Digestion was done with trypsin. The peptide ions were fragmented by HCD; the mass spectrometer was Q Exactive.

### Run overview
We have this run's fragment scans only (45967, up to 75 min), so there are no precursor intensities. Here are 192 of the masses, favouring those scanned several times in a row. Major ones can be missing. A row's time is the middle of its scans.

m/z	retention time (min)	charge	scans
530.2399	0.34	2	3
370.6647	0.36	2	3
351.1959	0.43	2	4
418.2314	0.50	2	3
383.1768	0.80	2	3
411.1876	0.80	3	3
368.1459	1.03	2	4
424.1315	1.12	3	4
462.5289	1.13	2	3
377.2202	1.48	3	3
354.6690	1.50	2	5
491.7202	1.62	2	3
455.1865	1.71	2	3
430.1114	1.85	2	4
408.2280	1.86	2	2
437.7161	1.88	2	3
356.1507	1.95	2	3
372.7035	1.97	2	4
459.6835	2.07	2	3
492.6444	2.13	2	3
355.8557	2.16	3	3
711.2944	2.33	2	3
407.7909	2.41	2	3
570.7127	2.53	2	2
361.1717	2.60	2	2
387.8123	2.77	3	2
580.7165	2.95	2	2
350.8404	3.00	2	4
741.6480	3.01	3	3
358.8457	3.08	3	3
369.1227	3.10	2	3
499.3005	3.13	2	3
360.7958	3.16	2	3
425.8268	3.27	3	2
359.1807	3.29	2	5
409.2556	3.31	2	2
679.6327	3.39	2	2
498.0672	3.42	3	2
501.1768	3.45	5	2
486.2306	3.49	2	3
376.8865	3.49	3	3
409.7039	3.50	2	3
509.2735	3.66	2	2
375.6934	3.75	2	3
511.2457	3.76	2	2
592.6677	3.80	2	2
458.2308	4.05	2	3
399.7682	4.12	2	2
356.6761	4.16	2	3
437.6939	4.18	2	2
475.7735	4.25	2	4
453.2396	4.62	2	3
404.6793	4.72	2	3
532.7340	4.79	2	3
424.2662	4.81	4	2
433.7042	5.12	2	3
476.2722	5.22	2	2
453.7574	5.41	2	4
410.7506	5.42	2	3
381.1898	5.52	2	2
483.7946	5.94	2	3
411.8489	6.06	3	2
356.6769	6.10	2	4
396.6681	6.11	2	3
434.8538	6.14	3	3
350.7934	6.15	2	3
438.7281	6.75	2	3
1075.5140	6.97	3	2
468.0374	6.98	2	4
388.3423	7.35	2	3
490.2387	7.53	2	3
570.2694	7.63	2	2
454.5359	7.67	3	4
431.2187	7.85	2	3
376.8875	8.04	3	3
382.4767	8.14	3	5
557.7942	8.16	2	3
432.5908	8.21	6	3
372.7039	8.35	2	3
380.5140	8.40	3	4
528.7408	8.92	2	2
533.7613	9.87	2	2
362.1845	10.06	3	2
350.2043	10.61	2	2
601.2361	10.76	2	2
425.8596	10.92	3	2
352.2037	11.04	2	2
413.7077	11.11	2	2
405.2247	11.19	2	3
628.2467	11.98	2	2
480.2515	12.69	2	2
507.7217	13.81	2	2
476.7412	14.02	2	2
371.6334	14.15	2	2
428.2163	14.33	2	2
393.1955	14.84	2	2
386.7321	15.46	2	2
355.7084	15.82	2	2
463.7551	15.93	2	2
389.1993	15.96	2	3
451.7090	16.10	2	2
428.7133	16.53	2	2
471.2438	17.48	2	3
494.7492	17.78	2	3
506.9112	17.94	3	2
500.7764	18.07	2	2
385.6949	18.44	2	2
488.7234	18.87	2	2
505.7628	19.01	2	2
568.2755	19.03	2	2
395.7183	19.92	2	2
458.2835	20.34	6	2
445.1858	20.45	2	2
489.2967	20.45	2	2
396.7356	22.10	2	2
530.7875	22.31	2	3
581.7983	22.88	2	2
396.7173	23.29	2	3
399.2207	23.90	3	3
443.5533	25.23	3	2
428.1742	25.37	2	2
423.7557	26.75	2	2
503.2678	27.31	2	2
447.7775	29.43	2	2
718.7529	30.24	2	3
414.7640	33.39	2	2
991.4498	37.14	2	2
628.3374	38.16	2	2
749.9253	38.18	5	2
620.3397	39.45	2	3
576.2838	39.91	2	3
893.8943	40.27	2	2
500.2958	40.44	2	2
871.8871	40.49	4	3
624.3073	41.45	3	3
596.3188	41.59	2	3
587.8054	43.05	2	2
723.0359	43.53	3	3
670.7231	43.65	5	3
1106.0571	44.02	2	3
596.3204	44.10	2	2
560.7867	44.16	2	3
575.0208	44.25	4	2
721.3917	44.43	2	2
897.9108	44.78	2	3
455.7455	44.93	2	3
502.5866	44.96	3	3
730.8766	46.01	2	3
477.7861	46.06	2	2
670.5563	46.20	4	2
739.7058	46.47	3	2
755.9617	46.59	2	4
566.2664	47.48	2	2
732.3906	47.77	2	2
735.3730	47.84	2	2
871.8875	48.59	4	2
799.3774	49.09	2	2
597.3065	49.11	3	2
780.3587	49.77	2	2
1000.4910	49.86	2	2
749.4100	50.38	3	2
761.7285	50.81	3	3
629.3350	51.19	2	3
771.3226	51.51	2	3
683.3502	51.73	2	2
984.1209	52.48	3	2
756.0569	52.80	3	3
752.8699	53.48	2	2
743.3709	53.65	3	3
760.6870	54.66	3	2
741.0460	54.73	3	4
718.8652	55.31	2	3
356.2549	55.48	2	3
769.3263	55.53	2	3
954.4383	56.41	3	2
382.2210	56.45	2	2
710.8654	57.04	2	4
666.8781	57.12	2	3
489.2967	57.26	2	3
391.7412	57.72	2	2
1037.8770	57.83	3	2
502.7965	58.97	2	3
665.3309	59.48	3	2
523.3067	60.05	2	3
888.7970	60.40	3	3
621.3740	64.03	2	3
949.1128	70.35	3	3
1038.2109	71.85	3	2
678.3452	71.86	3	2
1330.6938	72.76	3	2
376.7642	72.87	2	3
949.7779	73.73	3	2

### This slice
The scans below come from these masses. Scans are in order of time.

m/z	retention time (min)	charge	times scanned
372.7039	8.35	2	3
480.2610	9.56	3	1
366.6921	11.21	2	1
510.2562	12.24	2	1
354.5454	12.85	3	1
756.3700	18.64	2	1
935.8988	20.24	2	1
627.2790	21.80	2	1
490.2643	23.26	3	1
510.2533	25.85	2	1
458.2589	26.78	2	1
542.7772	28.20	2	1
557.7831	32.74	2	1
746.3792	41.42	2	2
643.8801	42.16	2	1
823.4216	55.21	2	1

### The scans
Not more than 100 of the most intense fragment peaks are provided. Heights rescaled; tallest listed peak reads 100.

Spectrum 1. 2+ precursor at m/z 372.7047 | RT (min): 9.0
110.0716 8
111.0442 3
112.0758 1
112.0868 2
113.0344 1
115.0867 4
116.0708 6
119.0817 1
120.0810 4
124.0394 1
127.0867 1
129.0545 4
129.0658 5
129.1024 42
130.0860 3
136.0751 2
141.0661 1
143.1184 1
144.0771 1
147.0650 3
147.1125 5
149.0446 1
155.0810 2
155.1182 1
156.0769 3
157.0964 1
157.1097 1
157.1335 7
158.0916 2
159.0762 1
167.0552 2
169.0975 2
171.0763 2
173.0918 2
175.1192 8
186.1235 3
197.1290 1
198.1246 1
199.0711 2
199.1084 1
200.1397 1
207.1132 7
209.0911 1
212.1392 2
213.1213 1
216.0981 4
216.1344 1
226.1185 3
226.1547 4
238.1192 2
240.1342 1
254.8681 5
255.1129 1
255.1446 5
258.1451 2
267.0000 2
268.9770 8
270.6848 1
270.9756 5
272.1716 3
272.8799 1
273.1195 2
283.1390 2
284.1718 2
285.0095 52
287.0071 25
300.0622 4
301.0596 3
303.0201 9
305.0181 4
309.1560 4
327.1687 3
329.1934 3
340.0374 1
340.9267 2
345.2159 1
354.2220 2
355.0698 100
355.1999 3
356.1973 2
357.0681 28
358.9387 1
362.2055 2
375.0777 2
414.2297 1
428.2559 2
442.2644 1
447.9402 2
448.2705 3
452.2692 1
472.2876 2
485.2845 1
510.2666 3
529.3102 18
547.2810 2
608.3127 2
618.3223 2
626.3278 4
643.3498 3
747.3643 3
Matches:
- TNGVTPR: 90%
What each peak is: imm(R-NH3) = 112.09; y1-H2O = 157.11; y1-NH3 = 158.09; y1 = 175.12; b2-NH3 = 199.07; b2 = 216.10; y2-NH3 = 255.14; y2 = 272.17; b3 = 273.12; y3-NH3 = 356.20; y4 = 472.29; y5 = 529.31; y6-NH3 = 626.33; y6 = 643.35

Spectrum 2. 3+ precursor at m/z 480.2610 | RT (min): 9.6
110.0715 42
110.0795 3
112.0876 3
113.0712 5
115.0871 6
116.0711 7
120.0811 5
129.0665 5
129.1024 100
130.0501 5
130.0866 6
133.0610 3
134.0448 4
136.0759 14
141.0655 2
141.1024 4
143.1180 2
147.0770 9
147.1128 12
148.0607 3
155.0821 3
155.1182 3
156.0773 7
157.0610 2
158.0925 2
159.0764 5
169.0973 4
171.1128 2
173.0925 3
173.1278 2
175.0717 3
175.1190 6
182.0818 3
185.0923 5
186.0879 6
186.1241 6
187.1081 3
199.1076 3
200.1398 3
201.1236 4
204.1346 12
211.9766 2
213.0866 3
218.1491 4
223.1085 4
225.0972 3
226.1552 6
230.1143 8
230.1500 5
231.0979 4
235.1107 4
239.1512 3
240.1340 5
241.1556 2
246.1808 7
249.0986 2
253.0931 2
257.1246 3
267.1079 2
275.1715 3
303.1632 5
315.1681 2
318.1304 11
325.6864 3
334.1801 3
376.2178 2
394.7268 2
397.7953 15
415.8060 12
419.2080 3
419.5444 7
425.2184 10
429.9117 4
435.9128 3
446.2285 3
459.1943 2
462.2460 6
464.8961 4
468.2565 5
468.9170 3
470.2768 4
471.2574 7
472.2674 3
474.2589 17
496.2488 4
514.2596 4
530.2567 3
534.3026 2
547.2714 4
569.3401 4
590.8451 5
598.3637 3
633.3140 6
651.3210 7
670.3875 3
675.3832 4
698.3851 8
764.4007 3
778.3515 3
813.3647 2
Matches: not identified

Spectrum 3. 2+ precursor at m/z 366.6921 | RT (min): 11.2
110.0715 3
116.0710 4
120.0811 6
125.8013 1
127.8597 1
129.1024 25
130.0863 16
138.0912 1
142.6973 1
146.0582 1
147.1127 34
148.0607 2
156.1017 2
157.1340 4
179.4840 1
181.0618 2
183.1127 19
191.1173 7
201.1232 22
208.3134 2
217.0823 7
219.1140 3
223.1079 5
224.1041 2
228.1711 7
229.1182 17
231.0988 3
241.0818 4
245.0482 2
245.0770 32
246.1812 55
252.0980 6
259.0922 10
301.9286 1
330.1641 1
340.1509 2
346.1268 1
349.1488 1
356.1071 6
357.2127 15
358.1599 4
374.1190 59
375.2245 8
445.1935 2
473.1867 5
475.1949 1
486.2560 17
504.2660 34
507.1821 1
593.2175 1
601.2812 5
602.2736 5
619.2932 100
Matches:
- DLEGVSL: 40%
- anything else: 60%
What each peak is: a2 = 201.12; b2 = 229.12; a3 = 330.16; b3-H2O = 340.15; y4-H2O = 357.21; b3 = 358.16; y4 = 375.22; y5-H2O = 486.26; y5 = 504.27; b6 = 601.28

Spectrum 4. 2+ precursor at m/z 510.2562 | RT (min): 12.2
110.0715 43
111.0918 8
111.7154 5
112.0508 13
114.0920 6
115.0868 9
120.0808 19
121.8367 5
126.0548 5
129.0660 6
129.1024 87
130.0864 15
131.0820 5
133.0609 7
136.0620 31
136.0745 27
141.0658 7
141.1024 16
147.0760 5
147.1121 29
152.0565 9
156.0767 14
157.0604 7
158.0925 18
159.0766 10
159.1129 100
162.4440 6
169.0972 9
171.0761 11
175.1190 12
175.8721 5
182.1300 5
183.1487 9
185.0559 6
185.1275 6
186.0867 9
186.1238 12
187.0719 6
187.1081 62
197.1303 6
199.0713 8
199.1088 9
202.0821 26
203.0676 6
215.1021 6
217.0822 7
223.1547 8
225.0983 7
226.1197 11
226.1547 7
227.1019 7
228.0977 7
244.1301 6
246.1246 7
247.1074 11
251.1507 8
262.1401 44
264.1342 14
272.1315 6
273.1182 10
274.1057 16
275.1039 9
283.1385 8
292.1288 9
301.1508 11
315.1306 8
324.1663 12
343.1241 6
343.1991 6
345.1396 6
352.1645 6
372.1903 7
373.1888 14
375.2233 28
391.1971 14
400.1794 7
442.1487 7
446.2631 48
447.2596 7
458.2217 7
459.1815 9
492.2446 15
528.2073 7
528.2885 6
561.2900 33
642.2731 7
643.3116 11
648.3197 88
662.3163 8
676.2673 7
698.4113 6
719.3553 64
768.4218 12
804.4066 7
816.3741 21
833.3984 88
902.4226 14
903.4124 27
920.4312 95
Matches:
- VSNASDALDK: 99%
What each peak is: y1-H2O = 129.10; y1-NH3 = 130.09; internal-AS-CO = 131.08; internal-AS-H2O = 141.07; y1 = 147.11; internal-NA-CO = 158.09; internal-AS = 159.08; a2 = 159.11; b2-H2O = 169.10; internal-SD-H2O = 185.06; internal-AL = 185.13; internal-NA = 186.09; internal-DA = 187.07; b2 = 187.11; internal-SN = 202.08; internal-SD = 203.07; y2-H2O = 244.13; y2 = 262.14; internal-SNA = 273.12; internal-ASD = 274.11; b3-H2O = 283.14; b3 = 301.15; internal-ASDA = 345.14; b4 = 372.19; y3 = 375.22; y4 = 446.26; y5 = 561.29; y6 = 648.32; y7 = 719.36; y8-NH3 = 816.37; y8 = 833.40; y9-H2O = 902.42; y9-NH3 = 903.41; y9 = 920.43

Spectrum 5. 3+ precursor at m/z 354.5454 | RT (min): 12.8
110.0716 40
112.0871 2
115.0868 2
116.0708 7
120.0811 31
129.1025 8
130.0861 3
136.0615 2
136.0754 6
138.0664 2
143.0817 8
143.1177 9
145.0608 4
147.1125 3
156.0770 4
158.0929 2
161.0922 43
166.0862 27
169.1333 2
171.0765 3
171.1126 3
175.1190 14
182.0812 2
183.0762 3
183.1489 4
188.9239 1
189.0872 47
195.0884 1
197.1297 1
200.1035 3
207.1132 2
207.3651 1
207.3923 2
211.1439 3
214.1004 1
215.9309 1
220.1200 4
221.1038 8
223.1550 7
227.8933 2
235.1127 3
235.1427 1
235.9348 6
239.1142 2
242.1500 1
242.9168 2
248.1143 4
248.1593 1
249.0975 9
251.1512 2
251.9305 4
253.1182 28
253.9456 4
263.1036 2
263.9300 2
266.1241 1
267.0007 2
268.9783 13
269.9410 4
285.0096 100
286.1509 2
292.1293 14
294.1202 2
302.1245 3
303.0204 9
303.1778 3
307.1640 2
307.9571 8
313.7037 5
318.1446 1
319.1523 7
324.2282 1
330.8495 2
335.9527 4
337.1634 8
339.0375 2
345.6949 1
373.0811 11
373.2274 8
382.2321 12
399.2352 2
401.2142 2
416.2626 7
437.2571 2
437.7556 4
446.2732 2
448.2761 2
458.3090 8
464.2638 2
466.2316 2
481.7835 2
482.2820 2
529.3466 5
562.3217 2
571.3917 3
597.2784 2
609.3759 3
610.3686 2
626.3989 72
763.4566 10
Matches:
- VAQHPLLQR: 99%
What each peak is: imm(H) = 110.07; imm(R-NH3) = 112.09; a2 = 143.12; y1-NH3 = 158.09; b2 = 171.11; y1 = 175.12; y2-NH3 = 286.15; y2 = 303.18; y5 2+ = 313.70; internal-PLL = 324.23; internal-AQH = 337.16; y6 2+ = 382.23; y3-NH3 = 399.24; y3 = 416.26; y8 2+ = 481.78; y8 2+ isotope = 482.28; y4 = 529.35; y5-NH3 = 609.38; y5 = 626.40; y6 = 763.46

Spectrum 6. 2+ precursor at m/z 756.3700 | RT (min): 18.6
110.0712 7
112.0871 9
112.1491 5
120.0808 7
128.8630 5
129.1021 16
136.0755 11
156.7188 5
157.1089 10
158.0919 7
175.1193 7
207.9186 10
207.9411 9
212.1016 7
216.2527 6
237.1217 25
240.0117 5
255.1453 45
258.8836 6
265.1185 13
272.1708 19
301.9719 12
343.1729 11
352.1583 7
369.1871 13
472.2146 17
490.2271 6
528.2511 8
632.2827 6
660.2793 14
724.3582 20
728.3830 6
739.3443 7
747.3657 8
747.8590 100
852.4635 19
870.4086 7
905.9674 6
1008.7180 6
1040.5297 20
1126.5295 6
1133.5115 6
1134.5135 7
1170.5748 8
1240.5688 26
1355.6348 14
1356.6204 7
Matches:
- RGEEGMPLNAANPR: 99%
What each peak is: imm(R-NH3) = 112.09; y1-H2O = 157.11; y1-NH3 = 158.09; y1 = 175.12; internal-NP = 212.10; y2-NH3 = 255.15; y2 = 272.17; b3 = 343.17; y3-NH3 = 369.19; b4 = 472.21; b10 2+ = 528.25; a6 = 632.28; b6 = 660.28; prec-H2O 2+ = 747.37; prec-NH3 2+ = 747.86; y8 = 852.46; b8 = 870.41; y10 = 1040.53; b11 = 1126.53; b12 = 1240.57; y13 = 1355.63

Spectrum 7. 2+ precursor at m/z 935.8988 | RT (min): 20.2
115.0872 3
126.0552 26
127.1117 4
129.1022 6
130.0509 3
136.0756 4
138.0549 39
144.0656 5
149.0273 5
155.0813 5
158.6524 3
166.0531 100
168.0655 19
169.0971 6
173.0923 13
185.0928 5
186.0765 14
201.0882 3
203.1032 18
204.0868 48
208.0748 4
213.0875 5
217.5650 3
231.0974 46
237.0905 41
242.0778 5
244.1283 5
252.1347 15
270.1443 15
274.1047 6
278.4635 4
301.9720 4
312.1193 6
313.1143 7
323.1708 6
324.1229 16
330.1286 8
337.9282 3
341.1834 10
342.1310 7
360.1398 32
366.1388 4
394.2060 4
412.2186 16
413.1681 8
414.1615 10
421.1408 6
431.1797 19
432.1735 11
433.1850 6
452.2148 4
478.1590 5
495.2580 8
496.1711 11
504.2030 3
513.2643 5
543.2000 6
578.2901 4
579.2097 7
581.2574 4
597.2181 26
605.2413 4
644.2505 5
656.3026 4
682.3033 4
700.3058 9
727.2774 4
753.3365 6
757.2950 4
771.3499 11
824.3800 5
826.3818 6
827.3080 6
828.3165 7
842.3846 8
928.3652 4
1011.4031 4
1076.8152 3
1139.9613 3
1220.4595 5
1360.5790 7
Matches:
- TEEAPATAATTTETGDSAM(+15.99): 99%
What each peak is: y1 = 166.05; internal-AP = 169.10; y2-CH4SO = 173.09; internal-EA = 201.09; a2 = 203.10; b2-H2O = 213.09; b2 = 231.10; y2 = 237.09; internal-ATA = 244.13; internal-PAT-H2O = 252.13; internal-PAT = 270.14; internal-TGD = 274.10; internal-EEA-H2O = 312.12; y3 = 324.12; internal-EEA = 330.13; internal-APAT = 341.18; b3-H2O = 342.13; b3 = 360.14; internal-PATAA = 412.22; b4-H2O = 413.17; y4-H2O = 421.14; b4 = 431.18; y5-CH4SO = 432.17; y5-H2O = 478.16; y5 = 496.17; internal-PATAAT = 513.26; y6-H2O = 579.21; b6-H2O = 581.26; y6 = 597.22; b7-H2O = 682.30; b8-H2O = 753.34; b8 = 771.35; b9-H2O = 824.38; y8 = 827.31; b9 = 842.38

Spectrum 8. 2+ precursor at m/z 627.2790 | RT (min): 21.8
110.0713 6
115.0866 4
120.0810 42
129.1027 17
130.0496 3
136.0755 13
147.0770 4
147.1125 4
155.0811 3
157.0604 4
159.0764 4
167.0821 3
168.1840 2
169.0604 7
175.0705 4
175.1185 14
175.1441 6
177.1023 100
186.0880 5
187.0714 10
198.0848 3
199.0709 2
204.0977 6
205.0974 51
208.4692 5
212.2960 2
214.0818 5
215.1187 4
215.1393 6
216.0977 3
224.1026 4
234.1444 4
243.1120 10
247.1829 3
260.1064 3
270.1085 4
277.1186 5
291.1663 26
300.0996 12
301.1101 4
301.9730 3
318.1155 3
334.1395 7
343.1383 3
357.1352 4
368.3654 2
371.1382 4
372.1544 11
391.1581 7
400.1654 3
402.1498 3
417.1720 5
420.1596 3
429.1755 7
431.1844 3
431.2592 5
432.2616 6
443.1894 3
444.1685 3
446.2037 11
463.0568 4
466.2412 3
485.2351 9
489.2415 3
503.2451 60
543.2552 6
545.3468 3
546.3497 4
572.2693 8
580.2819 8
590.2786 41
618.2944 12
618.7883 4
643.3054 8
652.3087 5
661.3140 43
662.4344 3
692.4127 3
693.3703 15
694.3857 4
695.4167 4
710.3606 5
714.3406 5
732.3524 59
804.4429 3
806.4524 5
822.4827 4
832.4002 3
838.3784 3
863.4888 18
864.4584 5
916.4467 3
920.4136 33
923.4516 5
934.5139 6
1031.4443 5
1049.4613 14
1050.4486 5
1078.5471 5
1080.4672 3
Matches:
- GFEGMAASPDGSK: 99%
What each peak is: imm(F) = 120.08; y1-H2O = 129.10; y1 = 147.11; internal-AS = 159.08; internal-EG-H2O = 169.06; a2 = 177.10; internal-EG = 187.07; b2 = 205.10; y2 = 234.14; internal-GMA = 260.11; internal-PDG = 270.11; internal-FE = 277.12; y3 = 291.17; b3 = 334.14; b4 = 391.16; y5-H2O = 485.24; y5 = 503.25; y6-H2O = 572.27; y6 = 590.28; y7-H2O = 643.31; y7 = 661.31; y8-H2O = 714.34; y8 = 732.35; y10 = 920.41; y11-H2O = 1031.44; y11 = 1049.46

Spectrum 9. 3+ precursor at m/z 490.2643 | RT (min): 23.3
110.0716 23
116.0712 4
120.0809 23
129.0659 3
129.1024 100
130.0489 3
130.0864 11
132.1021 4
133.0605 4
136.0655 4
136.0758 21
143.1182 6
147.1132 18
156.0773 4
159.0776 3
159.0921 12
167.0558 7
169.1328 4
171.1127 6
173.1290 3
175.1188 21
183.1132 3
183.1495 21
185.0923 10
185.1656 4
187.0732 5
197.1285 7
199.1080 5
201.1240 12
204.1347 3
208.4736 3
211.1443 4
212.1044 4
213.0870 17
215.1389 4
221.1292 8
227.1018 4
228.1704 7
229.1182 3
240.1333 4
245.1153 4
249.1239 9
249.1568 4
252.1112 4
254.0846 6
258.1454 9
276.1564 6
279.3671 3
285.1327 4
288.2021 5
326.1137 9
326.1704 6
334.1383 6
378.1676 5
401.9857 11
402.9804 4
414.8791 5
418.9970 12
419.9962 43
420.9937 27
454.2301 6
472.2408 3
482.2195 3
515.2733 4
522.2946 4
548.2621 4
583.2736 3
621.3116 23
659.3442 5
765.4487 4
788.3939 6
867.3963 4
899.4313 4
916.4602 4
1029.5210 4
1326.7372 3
Matches:
- KVPDLQEHFVEK: 99%
What each peak is: imm(H) = 110.07; imm(F) = 120.08; y1-H2O = 129.10; y1-NH3 = 130.09; y1 = 147.11; b2-NH3 = 211.14; b2 = 228.17; y2-H2O = 258.15; y2 = 276.16; internal-PDL = 326.17; internal-PDLQ = 454.23; y8 2+ = 515.27; y4 = 522.29; internal-PDLQE = 583.27; y10 2+ = 621.31; y5 = 659.34; y6 = 788.39; y7-NH3 = 899.43; y7 = 916.46

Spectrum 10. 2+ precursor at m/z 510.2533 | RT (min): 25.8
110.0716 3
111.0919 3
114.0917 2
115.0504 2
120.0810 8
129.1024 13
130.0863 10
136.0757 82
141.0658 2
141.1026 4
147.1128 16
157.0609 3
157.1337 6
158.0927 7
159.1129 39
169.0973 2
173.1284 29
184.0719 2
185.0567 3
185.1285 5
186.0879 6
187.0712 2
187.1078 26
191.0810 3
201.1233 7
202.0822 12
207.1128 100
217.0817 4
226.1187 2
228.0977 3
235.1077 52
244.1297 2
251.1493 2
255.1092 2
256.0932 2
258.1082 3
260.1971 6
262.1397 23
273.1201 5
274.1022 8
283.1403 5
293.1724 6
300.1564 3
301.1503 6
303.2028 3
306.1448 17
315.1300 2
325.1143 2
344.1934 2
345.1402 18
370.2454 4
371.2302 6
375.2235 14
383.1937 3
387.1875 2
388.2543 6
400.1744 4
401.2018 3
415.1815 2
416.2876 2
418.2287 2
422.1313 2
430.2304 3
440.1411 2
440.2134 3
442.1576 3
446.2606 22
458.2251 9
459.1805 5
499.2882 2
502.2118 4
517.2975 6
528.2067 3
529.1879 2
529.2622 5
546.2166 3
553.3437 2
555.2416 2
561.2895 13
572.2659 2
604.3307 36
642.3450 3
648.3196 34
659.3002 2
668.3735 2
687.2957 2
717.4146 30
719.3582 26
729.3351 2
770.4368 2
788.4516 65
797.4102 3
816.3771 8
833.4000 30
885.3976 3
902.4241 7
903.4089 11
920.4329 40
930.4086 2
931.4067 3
The same precursor as scan 4, but 14 min later. Recurring here: that scan's y2, y3, y4, y5, y6, y7, y8 and y9.
Matches:
- VSNASDALDK: 99%
What each peak is: y1-H2O = 129.10; y1-NH3 = 130.09; y1 = 147.11; a2 = 159.11; b2-H2O = 169.10; b2 = 187.11; y2-H2O = 244.13; internal-SNA-H2O = 255.11; internal-ASD-H2O = 256.09; y2 = 262.14; internal-SNA = 273.12; internal-ASD = 274.10; b3-H2O = 283.14; internal-DAL = 300.16; b3 = 301.15; internal-ASDA = 345.14; y3 = 375.22; internal-SDAL = 387.19; internal-DALD = 415.18; y4 = 446.26; y5 = 561.29; y6 = 648.32; y7 = 719.36; y8-NH3 = 816.38; y8 = 833.40; y9-H2O = 902.42; y9-NH3 = 903.41; y9 = 920.43

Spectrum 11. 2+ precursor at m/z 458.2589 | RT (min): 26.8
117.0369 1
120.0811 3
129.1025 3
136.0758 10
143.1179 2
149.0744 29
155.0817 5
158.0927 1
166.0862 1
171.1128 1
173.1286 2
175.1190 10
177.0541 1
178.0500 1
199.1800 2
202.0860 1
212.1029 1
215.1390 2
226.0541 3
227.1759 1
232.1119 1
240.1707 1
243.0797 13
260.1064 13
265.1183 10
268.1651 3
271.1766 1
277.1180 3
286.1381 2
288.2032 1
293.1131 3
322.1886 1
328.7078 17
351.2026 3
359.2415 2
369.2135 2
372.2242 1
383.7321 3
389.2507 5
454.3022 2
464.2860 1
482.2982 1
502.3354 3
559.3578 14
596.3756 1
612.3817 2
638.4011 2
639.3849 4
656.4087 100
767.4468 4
Matches:
- MQPGITLR: 99%
What each peak is: internal-GI-CO = 143.12; internal-PG = 155.08; y1-NH3 = 158.09; internal-GI = 171.11; y1 = 175.12; internal-IT = 215.14; a2 = 232.11; b2-NH3 = 243.08; b2 = 260.11; internal-PGI = 268.17; y2-NH3 = 271.18; y2 = 288.20; y6 2+ = 328.71; internal-PGIT = 369.21; y3-NH3 = 372.22; y7-H2O 2+ = 383.73; y3 = 389.25; internal-PGITL = 482.30; y4 = 502.34; y5 = 559.36; y6-H2O = 638.40; y6-NH3 = 639.38; y6 = 656.41; y7-NH3 = 767.45

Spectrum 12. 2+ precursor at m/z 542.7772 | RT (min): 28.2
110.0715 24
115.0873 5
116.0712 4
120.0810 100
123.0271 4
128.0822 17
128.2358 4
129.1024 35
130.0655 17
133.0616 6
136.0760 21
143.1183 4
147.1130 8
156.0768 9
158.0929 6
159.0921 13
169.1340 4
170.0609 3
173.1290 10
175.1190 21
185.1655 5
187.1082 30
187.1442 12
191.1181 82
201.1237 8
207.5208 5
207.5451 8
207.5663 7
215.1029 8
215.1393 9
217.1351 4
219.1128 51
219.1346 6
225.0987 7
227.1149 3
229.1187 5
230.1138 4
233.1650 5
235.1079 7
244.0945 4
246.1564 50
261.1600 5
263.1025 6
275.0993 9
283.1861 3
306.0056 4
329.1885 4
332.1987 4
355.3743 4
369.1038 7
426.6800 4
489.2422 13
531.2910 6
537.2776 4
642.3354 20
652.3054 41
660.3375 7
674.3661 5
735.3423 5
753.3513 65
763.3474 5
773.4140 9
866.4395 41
Matches:
- AFLTYQDAR: 95%
What each peak is: imm(F) = 120.08; imm(Y) = 136.08; y1-NH3 = 158.09; y1 = 175.12; internal-LT-CO = 187.14; a2 = 191.12; internal-LT = 215.14; b2 = 219.11; internal-FL-CO = 233.17; internal-QD = 244.09; y2 = 246.16; internal-FL = 261.16; b3 = 332.20; y4 = 489.24; y5 = 652.31; y6-H2O = 735.34; y6 = 753.35; y7 = 866.44

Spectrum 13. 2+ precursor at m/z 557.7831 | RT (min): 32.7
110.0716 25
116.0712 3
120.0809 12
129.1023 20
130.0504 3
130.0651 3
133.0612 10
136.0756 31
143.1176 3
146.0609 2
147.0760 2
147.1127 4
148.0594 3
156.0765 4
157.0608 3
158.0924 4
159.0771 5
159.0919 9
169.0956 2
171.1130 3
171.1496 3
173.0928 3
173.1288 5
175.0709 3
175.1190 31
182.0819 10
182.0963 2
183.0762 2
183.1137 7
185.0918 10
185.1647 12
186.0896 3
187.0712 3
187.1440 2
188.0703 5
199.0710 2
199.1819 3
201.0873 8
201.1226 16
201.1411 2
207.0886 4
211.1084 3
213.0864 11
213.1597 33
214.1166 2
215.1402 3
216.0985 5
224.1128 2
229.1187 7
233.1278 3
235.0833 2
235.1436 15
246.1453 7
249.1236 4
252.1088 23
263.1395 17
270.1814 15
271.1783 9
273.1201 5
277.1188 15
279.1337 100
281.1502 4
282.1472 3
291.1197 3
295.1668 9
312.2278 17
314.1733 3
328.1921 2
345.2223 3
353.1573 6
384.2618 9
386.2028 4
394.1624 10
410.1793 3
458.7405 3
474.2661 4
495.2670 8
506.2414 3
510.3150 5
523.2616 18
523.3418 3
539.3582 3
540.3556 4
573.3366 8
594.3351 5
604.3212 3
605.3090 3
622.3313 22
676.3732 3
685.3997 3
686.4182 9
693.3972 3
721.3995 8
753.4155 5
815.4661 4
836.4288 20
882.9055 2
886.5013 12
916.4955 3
Matches:
- HNTGLVVDPY: 99%
What each peak is: imm(H) = 110.07; imm(Y) = 136.08; y1 = 182.08; a2 = 224.11; b2-NH3 = 235.08; b2 = 252.11; internal-GLV = 270.18; internal-NTG = 273.12; y2 = 279.13; internal-LVV = 312.23; internal-VVD = 314.17; b3 = 353.16; internal-NTGL = 386.20; y3 = 394.16; b4 = 410.18; a5 = 495.27; b5-NH3 = 506.24; b5 = 523.26; a6 = 594.34; b6-H2O = 604.32; b6-NH3 = 605.31; b6 = 622.33; b7 = 721.40; b8 = 836.43

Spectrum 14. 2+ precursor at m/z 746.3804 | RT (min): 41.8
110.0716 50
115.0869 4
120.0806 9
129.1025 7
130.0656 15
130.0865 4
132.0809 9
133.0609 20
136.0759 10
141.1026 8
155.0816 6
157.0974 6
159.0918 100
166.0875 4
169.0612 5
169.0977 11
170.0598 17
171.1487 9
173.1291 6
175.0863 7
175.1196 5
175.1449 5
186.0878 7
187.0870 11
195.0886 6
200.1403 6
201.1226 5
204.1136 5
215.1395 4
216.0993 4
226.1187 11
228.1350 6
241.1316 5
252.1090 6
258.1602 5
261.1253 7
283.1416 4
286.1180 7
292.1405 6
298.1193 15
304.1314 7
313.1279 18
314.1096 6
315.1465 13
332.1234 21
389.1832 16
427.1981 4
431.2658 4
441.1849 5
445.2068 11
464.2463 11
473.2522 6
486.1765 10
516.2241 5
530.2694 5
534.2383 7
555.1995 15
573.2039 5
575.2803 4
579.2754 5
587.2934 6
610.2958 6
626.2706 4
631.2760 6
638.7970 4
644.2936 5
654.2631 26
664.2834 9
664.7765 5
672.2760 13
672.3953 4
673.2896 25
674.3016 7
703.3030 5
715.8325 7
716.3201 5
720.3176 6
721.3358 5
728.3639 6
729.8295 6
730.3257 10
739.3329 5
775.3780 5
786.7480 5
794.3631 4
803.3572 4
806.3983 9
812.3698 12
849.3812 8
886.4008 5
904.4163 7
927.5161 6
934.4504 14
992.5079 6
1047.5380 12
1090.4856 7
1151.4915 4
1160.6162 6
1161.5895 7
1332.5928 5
Matches: unknown

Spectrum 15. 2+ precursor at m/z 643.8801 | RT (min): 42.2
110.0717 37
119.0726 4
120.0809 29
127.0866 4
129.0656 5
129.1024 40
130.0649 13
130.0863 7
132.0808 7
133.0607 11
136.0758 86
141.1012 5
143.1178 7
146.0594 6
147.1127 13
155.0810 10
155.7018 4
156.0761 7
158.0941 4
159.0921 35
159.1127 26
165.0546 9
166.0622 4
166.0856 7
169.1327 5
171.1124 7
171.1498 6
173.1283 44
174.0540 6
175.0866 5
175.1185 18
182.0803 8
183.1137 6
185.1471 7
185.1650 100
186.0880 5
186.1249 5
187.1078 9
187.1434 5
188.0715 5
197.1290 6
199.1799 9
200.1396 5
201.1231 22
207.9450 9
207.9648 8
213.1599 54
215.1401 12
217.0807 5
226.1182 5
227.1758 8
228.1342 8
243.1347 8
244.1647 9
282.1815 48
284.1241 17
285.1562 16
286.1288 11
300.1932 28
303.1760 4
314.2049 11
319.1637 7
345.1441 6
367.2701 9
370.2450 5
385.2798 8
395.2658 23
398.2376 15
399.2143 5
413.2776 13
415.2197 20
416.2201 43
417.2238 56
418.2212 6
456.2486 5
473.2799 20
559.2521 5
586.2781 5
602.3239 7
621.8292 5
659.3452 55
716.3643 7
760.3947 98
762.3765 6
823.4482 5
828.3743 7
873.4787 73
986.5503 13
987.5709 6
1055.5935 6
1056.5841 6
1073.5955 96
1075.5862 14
Matches:
- IVSILTGEGLQR with an M+1 precursor: 99%
What each peak is: internal-GL-CO = 143.12; y1-NH3 = 158.09; internal-VS-CO = 159.11; internal-GL = 171.11; internal-SI-CO = 173.13; y1 = 175.12; internal-SI-H2O = 183.11; a2 = 185.17; internal-VS = 187.11; internal-LT-CO = 187.14; internal-LT-H2O = 197.13; internal-IL-CO = 199.18; internal-SI = 201.12; b2 = 213.16; internal-LT = 215.14; internal-IL = 227.18; b3-H2O = 282.18; b3 = 300.19; y2 = 303.18; internal-SIL = 314.20; a4 = 385.28; b4-H2O = 395.27; b4 = 413.28; y4 = 473.28; y5 = 602.32; y6 = 659.35; y7 = 760.39; y8 = 873.48; y9 = 986.55; y10-H2O = 1055.59; y10 = 1073.60

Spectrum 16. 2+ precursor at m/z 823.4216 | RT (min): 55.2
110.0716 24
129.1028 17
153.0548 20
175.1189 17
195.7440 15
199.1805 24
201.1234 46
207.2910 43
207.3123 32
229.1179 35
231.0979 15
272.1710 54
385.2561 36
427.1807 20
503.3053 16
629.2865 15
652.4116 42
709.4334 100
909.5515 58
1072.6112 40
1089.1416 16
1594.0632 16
Matches:
- DLDTEYSLGPGILPR: 90%
What each peak is: y1 = 175.12; a2 = 201.12; b2 = 229.12; internal-TE = 231.10; y2 = 272.17; y3 = 385.26; b4-H2O = 427.18; y6 = 652.41; y7 = 709.43; y9 = 909.55; y10 = 1072.61

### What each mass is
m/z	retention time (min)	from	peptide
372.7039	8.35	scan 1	TNGVTPR
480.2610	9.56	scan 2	unknown
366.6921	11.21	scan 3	DLEGVSL (only a guess)
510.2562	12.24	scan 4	VSNASDALDK
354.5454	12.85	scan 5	VAQHPLLQR
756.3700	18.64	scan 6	RGEEGMPLNAANPR
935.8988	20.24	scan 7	TEEAPATAATTTETGDSAM(+15.99)
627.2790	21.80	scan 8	GFEGMAASPDGSK
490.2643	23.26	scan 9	KVPDLQEHFVEK
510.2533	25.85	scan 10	VSNASDALDK
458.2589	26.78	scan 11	MQPGITLR
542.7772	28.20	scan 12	AFLTYQDAR
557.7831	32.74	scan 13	HNTGLVVDPY
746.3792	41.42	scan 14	unknown
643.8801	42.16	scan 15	IVSILTGEGLQR with an M+1 precursor
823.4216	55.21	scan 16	DLDTEYSLGPGILPR